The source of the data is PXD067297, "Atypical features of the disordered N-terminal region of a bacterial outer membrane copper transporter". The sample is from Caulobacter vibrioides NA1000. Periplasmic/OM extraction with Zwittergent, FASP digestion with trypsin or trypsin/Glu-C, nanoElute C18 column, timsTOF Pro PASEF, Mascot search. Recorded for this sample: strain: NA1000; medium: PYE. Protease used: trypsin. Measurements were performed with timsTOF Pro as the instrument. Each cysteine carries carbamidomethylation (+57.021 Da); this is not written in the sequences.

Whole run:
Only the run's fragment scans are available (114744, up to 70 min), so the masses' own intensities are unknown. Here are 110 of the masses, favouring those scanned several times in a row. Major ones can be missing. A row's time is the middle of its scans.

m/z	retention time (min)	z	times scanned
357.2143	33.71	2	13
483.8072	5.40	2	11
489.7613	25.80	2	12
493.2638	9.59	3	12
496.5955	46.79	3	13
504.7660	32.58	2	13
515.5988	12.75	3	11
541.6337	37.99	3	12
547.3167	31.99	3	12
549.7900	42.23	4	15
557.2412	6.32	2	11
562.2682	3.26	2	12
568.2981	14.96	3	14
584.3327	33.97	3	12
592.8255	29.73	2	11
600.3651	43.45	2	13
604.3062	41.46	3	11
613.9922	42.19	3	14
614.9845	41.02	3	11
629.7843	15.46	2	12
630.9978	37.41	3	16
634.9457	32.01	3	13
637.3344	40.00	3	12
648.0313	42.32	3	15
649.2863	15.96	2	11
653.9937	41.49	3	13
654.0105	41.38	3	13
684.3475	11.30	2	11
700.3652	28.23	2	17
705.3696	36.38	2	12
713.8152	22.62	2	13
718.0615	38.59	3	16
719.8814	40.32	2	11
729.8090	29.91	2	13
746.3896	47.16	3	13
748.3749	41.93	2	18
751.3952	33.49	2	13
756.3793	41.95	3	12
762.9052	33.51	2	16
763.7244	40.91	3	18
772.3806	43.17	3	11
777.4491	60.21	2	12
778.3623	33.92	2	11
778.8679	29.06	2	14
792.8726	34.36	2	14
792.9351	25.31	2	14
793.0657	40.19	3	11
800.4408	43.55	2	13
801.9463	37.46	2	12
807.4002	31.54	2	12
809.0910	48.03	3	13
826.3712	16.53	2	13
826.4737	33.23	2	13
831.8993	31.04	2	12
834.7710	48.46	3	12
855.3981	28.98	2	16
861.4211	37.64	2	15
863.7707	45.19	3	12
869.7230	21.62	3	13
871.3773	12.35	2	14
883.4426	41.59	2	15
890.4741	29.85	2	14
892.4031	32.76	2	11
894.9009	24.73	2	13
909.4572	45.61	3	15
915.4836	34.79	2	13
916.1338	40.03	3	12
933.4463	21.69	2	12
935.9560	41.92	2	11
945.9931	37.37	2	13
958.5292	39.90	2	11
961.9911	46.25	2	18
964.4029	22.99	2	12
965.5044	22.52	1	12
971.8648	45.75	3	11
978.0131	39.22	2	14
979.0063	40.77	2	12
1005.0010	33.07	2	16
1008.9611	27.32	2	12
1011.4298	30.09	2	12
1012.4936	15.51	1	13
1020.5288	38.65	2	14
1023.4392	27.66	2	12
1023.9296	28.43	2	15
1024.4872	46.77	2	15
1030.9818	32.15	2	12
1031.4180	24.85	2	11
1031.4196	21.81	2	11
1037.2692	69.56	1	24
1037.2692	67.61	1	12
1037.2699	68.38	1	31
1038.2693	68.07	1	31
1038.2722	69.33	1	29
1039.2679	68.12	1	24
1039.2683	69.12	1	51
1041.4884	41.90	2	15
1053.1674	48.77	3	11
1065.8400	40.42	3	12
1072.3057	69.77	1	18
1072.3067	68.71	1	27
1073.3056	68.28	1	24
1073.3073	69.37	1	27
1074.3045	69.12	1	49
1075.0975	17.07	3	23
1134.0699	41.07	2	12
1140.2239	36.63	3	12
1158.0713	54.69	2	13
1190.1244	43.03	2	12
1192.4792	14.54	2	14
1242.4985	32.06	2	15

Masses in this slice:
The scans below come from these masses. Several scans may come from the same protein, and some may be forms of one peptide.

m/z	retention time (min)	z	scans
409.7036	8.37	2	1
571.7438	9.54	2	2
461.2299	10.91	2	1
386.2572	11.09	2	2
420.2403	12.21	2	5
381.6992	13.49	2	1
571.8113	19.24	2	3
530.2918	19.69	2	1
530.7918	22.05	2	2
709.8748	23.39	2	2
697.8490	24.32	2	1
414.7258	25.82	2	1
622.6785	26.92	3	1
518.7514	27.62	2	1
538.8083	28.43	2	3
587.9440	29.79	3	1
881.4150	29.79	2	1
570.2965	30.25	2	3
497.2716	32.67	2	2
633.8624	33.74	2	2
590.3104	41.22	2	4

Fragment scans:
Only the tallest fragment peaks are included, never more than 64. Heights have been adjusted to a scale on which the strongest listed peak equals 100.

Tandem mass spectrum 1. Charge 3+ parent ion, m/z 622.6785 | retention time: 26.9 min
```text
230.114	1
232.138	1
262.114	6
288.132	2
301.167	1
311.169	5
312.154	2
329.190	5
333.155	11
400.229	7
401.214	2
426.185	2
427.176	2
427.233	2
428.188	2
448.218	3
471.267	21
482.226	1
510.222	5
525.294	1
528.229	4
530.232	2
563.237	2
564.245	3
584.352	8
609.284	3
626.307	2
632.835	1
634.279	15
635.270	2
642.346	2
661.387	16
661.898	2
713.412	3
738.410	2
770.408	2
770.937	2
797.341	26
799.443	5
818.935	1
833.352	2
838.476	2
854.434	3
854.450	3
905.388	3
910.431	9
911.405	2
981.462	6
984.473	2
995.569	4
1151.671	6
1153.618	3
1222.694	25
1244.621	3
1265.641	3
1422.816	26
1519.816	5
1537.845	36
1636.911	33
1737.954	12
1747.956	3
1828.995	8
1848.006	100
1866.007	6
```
Peaks accounted for:
b16	1537.845
y17	1636.911
y15	1422.816
y13	1222.694
y5	471.267
y14++	661.387
y18	1737.954
y6	584.352
y4	400.229
y12	1151.671
p	1866.007
y9	799.443
y3	329.190
b16-H2O	1519.816
b3-H2O	311.169
b5-NH3	528.229
y11	995.569
b8-NH3	854.434
b13-NH3	1265.641
b4-NH3	427.176
b8-H2O++	427.233
b6-H2O	626.307
b3-NH3	312.154
y2	232.138
b13-H2O++	632.835
b2	230.114
b10-H2O++	525.294
Plausible peptides:
  QTVDTVARPVSGAIAAPGR | 99%
Protein: Cell shape-determining protein MreC (mreC, B8H610)
Likely interfering peptide: FNALYADTDGR, charge 2, m/z 621.79; its peaks: b3 333.155, y4 448.218, y5 563.237, y6 634.279, y7 797.341, y8 910.431, y9 981.462

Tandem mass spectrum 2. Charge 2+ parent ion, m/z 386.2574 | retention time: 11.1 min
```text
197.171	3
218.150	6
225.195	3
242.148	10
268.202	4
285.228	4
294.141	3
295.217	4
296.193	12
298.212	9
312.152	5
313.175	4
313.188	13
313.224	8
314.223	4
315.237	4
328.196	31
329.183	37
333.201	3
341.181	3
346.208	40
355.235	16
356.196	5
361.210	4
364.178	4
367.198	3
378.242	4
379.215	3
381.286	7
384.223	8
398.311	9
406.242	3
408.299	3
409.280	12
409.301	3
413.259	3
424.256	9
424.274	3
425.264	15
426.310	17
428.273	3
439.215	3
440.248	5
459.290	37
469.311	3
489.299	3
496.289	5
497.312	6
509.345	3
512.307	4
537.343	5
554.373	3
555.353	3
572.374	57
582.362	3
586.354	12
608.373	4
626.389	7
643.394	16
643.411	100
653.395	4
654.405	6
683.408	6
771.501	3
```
Peaks accounted for:
y6	643.411
y5	572.374
y3	346.208
y3-NH3	329.183
y4	459.290
y3-H2O	328.196
b4	426.310
internal-LIQ	355.235
internal-IQA	313.188
b4-NH3	409.280
b3-NH3	296.193
internal-IQ	242.148
a4	398.311
internal-ALI	298.212
b3	313.224
y6-NH3	626.389
y2	218.150
b5-NH3	537.343
b6-NH3	608.373
b3-H2O	295.217
a3	285.228
b5	554.373
y5-NH3	555.353
b4-H2O	408.299
Plausible peptides:
  KALIQAK | 99%
Protein: UrcA family protein (CCNA_03906, A0A0H3IFN4)

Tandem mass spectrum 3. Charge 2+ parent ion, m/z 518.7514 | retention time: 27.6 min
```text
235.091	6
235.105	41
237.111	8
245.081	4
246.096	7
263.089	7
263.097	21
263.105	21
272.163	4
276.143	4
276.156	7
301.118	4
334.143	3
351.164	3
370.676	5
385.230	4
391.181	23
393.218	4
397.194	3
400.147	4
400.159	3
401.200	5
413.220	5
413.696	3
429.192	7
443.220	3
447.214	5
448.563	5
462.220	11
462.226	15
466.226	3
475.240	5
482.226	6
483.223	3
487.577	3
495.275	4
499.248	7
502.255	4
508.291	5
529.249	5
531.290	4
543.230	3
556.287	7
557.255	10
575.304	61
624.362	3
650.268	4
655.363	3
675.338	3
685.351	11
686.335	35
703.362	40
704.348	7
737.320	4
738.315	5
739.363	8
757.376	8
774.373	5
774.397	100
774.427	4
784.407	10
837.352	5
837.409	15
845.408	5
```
Peaks accounted for:
y7	774.397
y5	575.304
a2	235.105
y6	703.362
y6-NH3	686.335
y3	391.181
b2	263.105
y6-H2O	685.351
y4	462.220
y7-NH3	757.376
y2	276.156
b3	334.143
Plausible peptides:
  DFAQLADEK | 99%
Protein: Cell shape-determining protein MreC (mreC, B8H610)

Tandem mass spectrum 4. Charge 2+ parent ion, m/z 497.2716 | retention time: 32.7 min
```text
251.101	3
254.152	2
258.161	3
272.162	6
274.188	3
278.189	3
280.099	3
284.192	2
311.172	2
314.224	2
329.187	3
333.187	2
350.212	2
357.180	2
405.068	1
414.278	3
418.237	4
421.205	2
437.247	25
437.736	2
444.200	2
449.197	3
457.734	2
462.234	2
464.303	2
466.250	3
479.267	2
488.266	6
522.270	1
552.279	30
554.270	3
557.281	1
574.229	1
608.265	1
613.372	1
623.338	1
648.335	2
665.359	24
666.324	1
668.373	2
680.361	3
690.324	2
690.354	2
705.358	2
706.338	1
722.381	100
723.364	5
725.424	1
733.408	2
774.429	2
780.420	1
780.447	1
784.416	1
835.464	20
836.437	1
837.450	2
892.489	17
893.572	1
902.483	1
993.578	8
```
Peaks accounted for:
y6	722.381
y4	552.279
y3	437.247
y5	665.359
y7	835.464
y8	892.489
p-H2O++	488.266
b3	272.162
y7++	418.237
y2	274.188
b4	329.187
y8-H2O++	437.736
y5++	333.187
y5-NH3	648.335
y6-NH3	705.358
b3-H2O	254.152
b4-H2O	311.172
Plausible peptides:
  TGLGLDYVR | 99%
Protein: Cell shape-determining protein MreC (mreC, B8H610)

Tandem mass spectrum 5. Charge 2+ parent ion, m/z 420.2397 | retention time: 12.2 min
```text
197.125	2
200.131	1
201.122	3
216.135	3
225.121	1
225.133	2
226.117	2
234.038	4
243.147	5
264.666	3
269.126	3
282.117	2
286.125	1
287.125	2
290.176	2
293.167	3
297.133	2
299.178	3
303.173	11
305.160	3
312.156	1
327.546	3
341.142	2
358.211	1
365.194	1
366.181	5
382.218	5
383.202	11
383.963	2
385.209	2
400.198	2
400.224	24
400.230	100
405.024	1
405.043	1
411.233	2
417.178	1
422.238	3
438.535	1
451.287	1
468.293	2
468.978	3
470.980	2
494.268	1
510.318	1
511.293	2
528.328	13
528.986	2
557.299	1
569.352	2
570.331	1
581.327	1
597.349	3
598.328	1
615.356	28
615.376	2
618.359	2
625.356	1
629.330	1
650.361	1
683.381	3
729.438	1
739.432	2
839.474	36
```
Peaks accounted for:
y3	400.230
p	839.474
y5	615.356
y4	528.328
y3-NH3	383.202
y2	303.173
y3-H2O	382.218
internal-SK	216.135
b4-H2O	422.238
y5-H2O	597.349
y4++	264.666
internal-LS	201.122
y5-H2O++	299.178
y4-NH3	511.293
internal-PQ	226.117
a2	197.125
p-H2O++	411.233
b3	312.156
b2	225.121
y5-NH3	598.328
Plausible peptides:
  (pyro)-QLSKPQR | 98%
Protein: UrcA family protein (CCNA_03906, A0A0H3IFN4)

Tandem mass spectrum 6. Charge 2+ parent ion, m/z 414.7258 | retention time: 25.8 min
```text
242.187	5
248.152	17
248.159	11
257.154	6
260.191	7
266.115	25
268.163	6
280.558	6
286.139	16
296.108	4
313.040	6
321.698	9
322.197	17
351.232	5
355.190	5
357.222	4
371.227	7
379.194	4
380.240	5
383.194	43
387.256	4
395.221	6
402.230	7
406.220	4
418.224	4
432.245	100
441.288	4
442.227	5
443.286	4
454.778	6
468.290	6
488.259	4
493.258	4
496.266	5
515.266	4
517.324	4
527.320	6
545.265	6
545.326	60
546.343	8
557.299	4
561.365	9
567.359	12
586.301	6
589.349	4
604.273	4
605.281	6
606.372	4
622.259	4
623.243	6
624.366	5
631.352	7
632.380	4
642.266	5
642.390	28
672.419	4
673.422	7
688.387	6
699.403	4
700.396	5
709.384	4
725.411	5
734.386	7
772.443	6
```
Peaks accounted for:
y4	432.245
y5	545.326
internal-PLGD	383.194
y6	642.390
b3-H2O	266.115
internal-LGD	286.139
y6++	321.698
y5-H2O	527.320
internal-GPL	268.163
y2-H2O	242.187
y6-H2O	624.366
p-NH3++	406.220
y7	699.403
b4-H2O	379.194
Plausible peptides:
  EGPLGDLK | 95%
Protein: Cell shape-determining protein MreC (mreC, B8H610)

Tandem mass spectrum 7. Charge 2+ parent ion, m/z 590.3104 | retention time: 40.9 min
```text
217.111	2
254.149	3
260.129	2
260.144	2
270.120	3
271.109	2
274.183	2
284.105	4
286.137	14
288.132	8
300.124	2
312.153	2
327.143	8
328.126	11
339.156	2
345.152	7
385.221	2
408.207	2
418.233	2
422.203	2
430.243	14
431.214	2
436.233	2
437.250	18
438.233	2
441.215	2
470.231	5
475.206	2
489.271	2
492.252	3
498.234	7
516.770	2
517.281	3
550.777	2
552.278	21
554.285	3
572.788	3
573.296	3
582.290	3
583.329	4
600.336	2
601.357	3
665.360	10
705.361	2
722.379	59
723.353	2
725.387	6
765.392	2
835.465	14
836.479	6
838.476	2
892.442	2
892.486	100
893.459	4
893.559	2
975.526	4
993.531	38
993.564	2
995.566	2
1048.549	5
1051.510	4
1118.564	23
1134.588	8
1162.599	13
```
Relative to scan 4, the neutral mass is about 186.08 Da heavier. The peaks in common include scan 4's y2, y3, y4, y5, y6, y7, y7++ and y8.
Peaks accounted for:
y8	892.486
y6	722.379
y9	993.531
y4	552.278
y3	437.250
y7	835.465
internal-GLD	286.137
y5	665.360
b2	288.132
b3-H2O	327.143
b3	345.152
y9-H2O	975.526
b2-H2O	270.120
y2	274.183
y6-NH3	705.361
y7++	418.233
y8-NH3++	438.233
a2	260.144
Plausible peptides:
  WTGLGLDYVR | 99%
Protein: Cell shape-determining protein MreC (mreC, B8H610)

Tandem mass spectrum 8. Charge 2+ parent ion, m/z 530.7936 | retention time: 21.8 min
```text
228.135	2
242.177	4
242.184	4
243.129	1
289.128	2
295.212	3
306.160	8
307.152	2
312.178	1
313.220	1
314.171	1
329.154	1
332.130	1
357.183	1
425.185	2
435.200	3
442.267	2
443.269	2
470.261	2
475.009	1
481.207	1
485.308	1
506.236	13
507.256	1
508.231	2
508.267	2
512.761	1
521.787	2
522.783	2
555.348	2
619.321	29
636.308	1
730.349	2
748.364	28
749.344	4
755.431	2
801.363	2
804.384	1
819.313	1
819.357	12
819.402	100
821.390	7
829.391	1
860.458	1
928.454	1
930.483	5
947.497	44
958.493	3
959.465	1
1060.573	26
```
Peaks accounted for:
y7	819.402
y8	947.497
y5	619.321
y6	748.364
p	1060.573
y4	506.236
y2	306.160
y8-NH3	930.483
b2	242.184
b3-H2O	295.212
y3	435.200
b4	442.267
y6-H2O	730.349
p-H2O++	521.787
b7	755.431
b5	555.348
y2-NH3	289.128
b3	313.220
internal-AEL	314.171
Plausible peptides:
  LKAELAEMR | 99%
Protein: Cell shape-determining protein MreC (mreC, B8H610)

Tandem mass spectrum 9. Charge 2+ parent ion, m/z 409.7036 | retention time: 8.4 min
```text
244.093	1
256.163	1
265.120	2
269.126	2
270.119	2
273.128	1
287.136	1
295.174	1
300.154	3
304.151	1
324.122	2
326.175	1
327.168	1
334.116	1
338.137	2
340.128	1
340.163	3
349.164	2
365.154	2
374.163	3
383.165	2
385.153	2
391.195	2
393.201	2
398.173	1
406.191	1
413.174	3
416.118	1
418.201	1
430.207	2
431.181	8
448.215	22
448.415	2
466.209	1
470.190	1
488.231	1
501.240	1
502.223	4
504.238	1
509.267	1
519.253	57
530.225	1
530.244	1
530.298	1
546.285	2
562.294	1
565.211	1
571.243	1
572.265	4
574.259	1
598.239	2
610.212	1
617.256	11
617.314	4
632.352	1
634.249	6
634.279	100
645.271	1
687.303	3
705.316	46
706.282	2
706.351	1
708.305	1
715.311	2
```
Peaks accounted for:
y6	634.279
y5	519.253
y7	705.316
y4	448.215
y6-NH3	617.256
y5-NH3	502.223
y3-NH3	374.163
y7-H2O	687.303
b3	300.154
y3	391.195
y4-H2O	430.207
y5-H2O	501.240
y2-NH3	287.136
internal-DAG	244.093
Plausible peptides:
  LADAGSER | 99%
Protein: Cell shape-determining protein MreC (mreC, B8H610)

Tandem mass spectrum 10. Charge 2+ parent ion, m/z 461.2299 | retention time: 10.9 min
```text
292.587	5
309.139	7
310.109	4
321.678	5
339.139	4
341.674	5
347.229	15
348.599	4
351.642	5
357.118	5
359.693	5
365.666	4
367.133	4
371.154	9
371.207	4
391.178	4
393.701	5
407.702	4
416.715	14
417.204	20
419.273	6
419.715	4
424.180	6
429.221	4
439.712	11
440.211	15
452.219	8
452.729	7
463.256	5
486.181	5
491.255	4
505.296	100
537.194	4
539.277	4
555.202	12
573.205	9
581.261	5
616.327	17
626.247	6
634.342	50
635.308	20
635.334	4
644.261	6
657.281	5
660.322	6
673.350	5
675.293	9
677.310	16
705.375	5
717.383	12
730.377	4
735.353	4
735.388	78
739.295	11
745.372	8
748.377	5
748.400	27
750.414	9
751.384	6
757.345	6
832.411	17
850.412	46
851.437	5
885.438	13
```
Peaks accounted for:
y5	505.296
y7	735.388
y6	634.342
y8	850.412
y8-NH3++	417.204
y6-H2O	616.327
y8-H2O	832.411
y3	347.229
y7-H2O	717.383
p-H2O++	452.219
b7-H2O	644.261
b8-H2O	757.345
b5-H2O	486.181
Plausible peptides:
  ADTESASLK | 99%
Protein: Uncharacterized protein (CCNA_01371, A0A0H3C971)

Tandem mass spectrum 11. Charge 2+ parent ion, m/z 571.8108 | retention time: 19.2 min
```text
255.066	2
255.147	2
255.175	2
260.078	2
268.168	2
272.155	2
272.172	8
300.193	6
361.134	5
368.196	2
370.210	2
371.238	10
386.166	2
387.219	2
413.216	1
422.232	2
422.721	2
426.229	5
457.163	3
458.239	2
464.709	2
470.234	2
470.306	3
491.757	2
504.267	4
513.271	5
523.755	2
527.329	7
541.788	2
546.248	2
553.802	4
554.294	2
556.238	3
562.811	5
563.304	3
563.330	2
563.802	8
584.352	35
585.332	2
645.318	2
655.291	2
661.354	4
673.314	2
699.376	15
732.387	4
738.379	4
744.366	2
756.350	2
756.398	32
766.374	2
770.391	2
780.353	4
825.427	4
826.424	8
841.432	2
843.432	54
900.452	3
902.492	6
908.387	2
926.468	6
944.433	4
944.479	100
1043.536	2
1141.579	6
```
Peaks accounted for:
y10	944.479
y9	843.432
y6	584.352
y8	756.398
y7	699.376
y3	371.238
y2	272.172
y5	527.329
y10-H2O	926.468
b3	300.193
p-H2O++	562.811
internal-TSGD	361.134
b5-H2O	426.229
y11-H2O++	513.271
y8-H2O	738.379
y9-H2O	825.427
y4	470.306
p-NH3++	563.304
y2-NH3	255.147
a8	645.318
b8	673.314
b4	387.219
y11	1043.536
y9-H2O++	413.216
Plausible peptides:
  VVTSGDGGVVPR | 99%
Protein: Cell shape-determining protein MreC (mreC, B8H610)

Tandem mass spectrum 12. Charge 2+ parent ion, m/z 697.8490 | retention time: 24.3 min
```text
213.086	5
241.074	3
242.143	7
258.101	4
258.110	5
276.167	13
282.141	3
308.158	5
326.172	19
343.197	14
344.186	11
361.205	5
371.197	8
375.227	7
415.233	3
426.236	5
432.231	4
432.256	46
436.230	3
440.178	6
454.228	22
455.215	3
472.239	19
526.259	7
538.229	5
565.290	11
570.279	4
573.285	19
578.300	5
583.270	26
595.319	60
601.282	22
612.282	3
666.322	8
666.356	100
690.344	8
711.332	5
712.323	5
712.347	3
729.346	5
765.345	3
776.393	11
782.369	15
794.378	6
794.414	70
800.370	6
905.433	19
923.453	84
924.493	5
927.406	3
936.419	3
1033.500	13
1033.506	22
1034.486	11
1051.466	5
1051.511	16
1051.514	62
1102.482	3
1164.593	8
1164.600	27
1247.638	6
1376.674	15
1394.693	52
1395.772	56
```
Peaks accounted for:
y6	666.356
y8	923.453
y7	794.414
y9	1051.514
y5	595.319
p	1394.693
y4	432.256
y10	1164.600
b5-H2O	583.270
b4-H2O	454.228
y9-H2O	1033.506
b5	601.282
b4	472.239
a5	573.285
b3-H2O	326.172
b7-H2O	782.369
internal-TLQ	343.197
y2	276.167
y9-NH3	1034.486
y9++	526.259
b7	800.370
y11-H2O	1247.638
b6	729.346
b2-H2O	213.086
b6-H2O	711.332
internal-QE	258.110
y4-NH3	415.233
b4-NH3	455.215
Plausible peptides:
  ETLQEQAYGVTR | 99%
Protein: Cell shape-determining protein MreC (mreC, B8H610)

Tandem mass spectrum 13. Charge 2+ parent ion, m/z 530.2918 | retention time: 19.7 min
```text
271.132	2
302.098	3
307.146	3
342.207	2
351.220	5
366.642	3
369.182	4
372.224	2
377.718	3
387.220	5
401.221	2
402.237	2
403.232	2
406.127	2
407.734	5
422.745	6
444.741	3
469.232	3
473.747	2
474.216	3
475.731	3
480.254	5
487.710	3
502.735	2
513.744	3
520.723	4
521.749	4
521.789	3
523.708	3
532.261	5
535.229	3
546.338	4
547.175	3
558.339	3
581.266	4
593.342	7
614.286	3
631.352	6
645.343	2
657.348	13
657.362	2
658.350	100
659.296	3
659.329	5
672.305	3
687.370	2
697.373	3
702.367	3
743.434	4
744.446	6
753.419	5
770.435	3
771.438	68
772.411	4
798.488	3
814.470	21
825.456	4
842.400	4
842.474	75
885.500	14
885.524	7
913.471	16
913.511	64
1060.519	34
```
Peaks accounted for:
b6	658.350
b8	842.474
b7	771.438
b9	913.511
b7-H2O	753.419
y4	402.237
Plausible peptides:
  RATTVELAAQ | 90%
Protein: UrcA family protein (CCNA_03906, A0A0H3IFN4)

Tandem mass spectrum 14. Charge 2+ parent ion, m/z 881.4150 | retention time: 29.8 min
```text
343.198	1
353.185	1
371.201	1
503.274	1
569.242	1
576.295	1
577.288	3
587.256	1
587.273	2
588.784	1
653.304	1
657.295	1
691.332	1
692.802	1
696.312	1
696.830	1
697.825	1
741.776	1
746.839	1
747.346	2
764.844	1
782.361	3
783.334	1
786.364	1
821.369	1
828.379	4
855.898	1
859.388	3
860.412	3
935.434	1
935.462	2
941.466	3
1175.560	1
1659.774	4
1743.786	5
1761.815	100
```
Peaks accounted for:
p	1761.815
y7	828.379
y8	941.466
y14++	782.361
b6	587.273
y13++ isotope	747.346
y5	576.295
y10	1175.560
y13++	746.839
y12++	696.312
b4-H2O	353.185
b8	821.369
Plausible peptides:
  TPATSESFIHDGSAWR | 90%
Protein: Uncharacterized protein (CCNA_01371, A0A0H3C971)

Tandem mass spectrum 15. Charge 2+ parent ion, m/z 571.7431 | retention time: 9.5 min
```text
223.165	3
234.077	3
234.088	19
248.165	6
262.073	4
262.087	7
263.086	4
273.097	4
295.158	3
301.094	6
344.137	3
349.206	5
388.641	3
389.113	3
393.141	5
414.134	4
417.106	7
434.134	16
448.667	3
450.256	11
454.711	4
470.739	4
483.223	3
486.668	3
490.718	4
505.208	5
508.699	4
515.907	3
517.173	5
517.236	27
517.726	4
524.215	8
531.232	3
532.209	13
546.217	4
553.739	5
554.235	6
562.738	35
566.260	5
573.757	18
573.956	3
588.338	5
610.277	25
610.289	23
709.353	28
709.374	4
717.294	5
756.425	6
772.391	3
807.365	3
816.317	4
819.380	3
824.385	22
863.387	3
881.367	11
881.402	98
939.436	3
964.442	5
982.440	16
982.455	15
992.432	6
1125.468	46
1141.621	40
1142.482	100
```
Peaks accounted for:
p	1142.482
y8	881.402
p-H2O++	562.738
y6	709.353
y5	610.289
y7	824.385
a2	234.088
b4	434.134
y9	982.455
y4	450.256
b2	262.087
b3-H2O	301.094
y2	248.165
y3	349.206
y9-H2O	964.442
y7-NH3	807.365
y8-H2O	863.387
y9-NH3++	483.223
Plausible peptides:
  CTGDVCTTTK | 99%
Protein: Uncharacterized protein (CCNA_01371, A0A0H3C971)

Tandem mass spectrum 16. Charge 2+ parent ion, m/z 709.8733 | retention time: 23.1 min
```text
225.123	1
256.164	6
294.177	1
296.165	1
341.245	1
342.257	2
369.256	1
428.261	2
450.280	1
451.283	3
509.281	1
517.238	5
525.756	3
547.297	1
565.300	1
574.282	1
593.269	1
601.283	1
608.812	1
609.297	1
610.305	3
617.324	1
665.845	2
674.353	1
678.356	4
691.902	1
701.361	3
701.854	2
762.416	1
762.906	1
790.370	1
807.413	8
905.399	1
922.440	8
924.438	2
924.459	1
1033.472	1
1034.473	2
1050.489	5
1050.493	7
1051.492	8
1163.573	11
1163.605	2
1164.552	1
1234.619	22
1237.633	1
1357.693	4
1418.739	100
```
Peaks accounted for:
p	1418.739
y10	1234.619
y9	1163.573
y6	807.413
y8 isotope	1051.492
y7	922.440
y8	1050.493
b3	256.164
y8-NH3++	517.238
y8++	525.756
p-NH3++	701.361
y11-NH3++	665.845
y11++	674.353
y2	294.177
y8-NH3	1033.472
y4	565.300
y10-H2O++	608.812
y10-NH3++	609.297
y4-H2O	547.297
y7-NH3	905.399
b4	369.256
y6-NH3	790.370
y3	450.280
Plausible peptides:
  ALALQDQNDRFK | 99%
Protein: Cell shape-determining protein MreC (mreC, B8H610)

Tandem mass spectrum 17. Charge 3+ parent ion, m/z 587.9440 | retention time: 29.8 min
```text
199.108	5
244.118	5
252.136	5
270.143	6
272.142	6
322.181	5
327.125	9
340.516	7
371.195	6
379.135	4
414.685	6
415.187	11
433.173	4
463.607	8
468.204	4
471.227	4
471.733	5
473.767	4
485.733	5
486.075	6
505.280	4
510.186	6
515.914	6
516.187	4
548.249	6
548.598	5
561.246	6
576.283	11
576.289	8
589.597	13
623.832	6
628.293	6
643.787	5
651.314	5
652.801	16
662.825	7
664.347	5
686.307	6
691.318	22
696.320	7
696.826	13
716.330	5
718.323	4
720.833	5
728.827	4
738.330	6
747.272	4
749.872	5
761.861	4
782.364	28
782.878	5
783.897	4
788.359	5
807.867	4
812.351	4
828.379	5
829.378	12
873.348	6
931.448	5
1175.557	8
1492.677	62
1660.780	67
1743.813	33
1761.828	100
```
Same neutral mass as scan 14, in a different charge state and at about the same time. Recurring here: scan 14's y5, y7, y10, y12++ and y14++.
Peaks accounted for:
p	1761.828
y15	1660.780
y13	1492.677
y14++	782.364
y6	691.318
y11++	652.801
y5	576.289
y10	1175.557
y12++	696.320
y7++	414.685
b3	270.143
b4	371.195
y13-NH3++	738.330
b2	199.108
y7	828.379
y8++ isotope	471.733
b3-H2O	252.136
y11-H2O++	643.787
y8++	471.227
Plausible peptides:
  TPATSESFIHDGSAWR | 99%
Protein: Uncharacterized protein (CCNA_01371, A0A0H3C971)

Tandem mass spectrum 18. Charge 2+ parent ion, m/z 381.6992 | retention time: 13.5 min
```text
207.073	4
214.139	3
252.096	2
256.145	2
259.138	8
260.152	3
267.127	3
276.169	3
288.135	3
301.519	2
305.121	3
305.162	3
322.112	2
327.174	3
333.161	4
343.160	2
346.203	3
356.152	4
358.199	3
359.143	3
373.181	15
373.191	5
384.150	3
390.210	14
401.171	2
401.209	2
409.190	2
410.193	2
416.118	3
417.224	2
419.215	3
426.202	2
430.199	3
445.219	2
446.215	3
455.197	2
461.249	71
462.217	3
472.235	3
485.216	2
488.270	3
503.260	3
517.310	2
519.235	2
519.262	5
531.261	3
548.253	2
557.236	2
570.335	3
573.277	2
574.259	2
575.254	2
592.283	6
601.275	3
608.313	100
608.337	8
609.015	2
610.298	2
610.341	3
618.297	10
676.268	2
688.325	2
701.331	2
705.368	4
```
Peaks accounted for:
y5	608.313
y4	461.249
p-NH3++	373.181
y3	390.210
y2-NH3	259.138
b4	373.191
y6	705.368
y2	276.169
internal-PFANT	531.261
Plausible peptides:
  GPFANTR | 99%
Protein: Cell shape-determining protein MreC (mreC, B8H610)

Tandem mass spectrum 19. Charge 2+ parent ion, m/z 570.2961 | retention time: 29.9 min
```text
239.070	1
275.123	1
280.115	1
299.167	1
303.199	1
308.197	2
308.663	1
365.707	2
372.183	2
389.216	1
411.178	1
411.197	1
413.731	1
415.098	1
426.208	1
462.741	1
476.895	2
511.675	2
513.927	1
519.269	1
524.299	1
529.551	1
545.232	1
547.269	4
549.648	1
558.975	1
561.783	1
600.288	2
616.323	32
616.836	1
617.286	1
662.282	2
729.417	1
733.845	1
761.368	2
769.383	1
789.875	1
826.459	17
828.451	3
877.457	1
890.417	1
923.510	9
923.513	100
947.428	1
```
Peaks accounted for:
y9	923.513
y6	616.323
y8	826.459
internal-PPI	308.197
y5	519.269
y6++	308.663
y7	729.417
y8++	413.731
p-NH3++	561.783
Plausible peptides:
  TDPPIPMAAAR | 99%
Protein: Cell shape-determining protein MreC (mreC, B8H610)

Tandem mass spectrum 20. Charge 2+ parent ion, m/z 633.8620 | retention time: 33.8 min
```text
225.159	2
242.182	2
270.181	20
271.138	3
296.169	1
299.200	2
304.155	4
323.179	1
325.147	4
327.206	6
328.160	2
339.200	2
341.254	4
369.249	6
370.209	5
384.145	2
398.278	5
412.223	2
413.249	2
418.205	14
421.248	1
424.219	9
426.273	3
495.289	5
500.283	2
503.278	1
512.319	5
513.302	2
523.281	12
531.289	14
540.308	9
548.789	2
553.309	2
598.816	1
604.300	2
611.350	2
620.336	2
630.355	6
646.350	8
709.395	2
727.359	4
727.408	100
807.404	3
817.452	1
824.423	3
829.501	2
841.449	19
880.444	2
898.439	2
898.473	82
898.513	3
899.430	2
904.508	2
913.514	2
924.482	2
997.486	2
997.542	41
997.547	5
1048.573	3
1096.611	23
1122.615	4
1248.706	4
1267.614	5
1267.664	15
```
Peaks accounted for:
y6	727.408
y8	898.473
y9	997.542
y10	1096.611
b3	270.181
y7	841.449
y4	531.289
y3	418.205
b6-NH3	523.281
b6	540.308
b4	369.249
y5	630.355
a5	398.278
internal-VVGN	370.209
a6	512.319
a4	341.254
b5	426.273
y7-NH3	824.423
internal-VGN	271.138
y6-H2O	709.395
b7-NH3	620.336
y7-H2O++	412.223
Plausible peptides:
  GIVVGNPVLNER | 99%
Protein: Cell shape-determining protein MreC (mreC, B8H610)

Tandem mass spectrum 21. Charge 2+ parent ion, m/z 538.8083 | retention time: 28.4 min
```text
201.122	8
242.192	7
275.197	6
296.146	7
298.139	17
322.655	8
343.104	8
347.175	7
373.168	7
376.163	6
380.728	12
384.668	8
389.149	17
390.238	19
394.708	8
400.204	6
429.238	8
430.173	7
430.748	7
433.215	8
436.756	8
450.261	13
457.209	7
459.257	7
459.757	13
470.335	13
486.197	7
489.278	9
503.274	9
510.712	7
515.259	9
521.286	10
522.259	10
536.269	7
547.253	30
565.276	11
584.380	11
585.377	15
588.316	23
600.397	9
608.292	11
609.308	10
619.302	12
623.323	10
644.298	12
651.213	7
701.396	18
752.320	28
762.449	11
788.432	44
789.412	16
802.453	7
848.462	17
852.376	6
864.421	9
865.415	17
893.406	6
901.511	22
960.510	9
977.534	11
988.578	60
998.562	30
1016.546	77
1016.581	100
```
Peaks accounted for: -
Plausible peptides: unassigned

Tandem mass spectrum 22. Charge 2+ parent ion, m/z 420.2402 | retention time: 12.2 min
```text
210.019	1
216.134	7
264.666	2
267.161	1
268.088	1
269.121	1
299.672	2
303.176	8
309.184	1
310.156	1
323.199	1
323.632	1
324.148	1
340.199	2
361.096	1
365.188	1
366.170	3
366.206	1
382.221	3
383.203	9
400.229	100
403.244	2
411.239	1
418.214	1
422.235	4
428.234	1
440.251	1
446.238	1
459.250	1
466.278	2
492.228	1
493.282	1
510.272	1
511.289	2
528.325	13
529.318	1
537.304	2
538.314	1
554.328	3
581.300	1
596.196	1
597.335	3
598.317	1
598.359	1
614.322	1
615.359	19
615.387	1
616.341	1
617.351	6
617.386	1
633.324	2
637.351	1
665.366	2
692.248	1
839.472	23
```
The same precursor as scan 5 and at about the same time. Shared peaks include that scan's y2, y3, y4, y4++ and y5.
Peaks accounted for:
y3	400.229
p	839.472
y5	615.359
y4	528.325
y3-NH3	383.203
y2	303.176
internal-SK	216.134
b4-H2O	422.235
y3-H2O	382.221
y5-NH3++	299.672
b5	537.304
y4++	264.666
b6	665.366
p-H2O++	411.239
b4	440.251
Plausible peptides:
  (pyro)-QLSKPQR | 99%
Protein: UrcA family protein (CCNA_03906, A0A0H3IFN4)

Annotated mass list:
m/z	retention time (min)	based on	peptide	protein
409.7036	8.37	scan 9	LADAGSER	mreC
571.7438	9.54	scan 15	CTGDVCTTTK	Uncharacterized protein (A0A0H3C971)
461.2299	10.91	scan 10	ADTESASLK	Uncharacterized protein (A0A0H3C971)
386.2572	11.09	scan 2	KALIQAK	UrcA family protein (A0A0H3IFN4)
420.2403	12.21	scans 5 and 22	(pyro)-QLSKPQR	UrcA family protein (A0A0H3IFN4)
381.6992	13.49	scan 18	GPFANTR	mreC
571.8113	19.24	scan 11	VVTSGDGGVVPR	mreC
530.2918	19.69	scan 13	RATTVELAAQ	UrcA family protein (A0A0H3IFN4)
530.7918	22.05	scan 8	LKAELAEMR	mreC
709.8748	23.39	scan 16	ALALQDQNDRFK	mreC
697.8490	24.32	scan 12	ETLQEQAYGVTR	mreC
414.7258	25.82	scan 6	EGPLGDLK	mreC
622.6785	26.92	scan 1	QTVDTVARPVSGAIAAPGR	mreC
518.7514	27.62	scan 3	DFAQLADEK	mreC
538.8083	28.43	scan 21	unassigned	-
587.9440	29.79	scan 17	TPATSESFIHDGSAWR	Uncharacterized protein (A0A0H3C971)
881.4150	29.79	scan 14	TPATSESFIHDGSAWR	Uncharacterized protein (A0A0H3C971)
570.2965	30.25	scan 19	TDPPIPMAAAR	mreC
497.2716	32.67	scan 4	TGLGLDYVR	mreC
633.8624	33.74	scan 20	GIVVGNPVLNER	mreC
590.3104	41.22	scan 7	WTGLGLDYVR	mreC

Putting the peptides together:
- Scans 1, 3, 4, 6, 7, 8, 9, 11, 12, 16, 18, 19 and 20: 13 peptides of Cell shape-determining protein MreC (mreC, B8H610). These scans cover residues 5-12, 40-80, 92-100, 106-117, 124-134, 141-167, 231-242 and 278-286 of its 346 residues.
- Scans 2, 5, 13 and 22: 3 peptides of UrcA family protein (CCNA_03906, A0A0H3IFN4). These scans cover residues 94-117 of its 117 residues.
- Scans 10, 14, 15 and 17: 3 peptides of Uncharacterized protein (CCNA_01371, A0A0H3C971). These scans cover residues 21-29 and 32-57 of its 102 residues.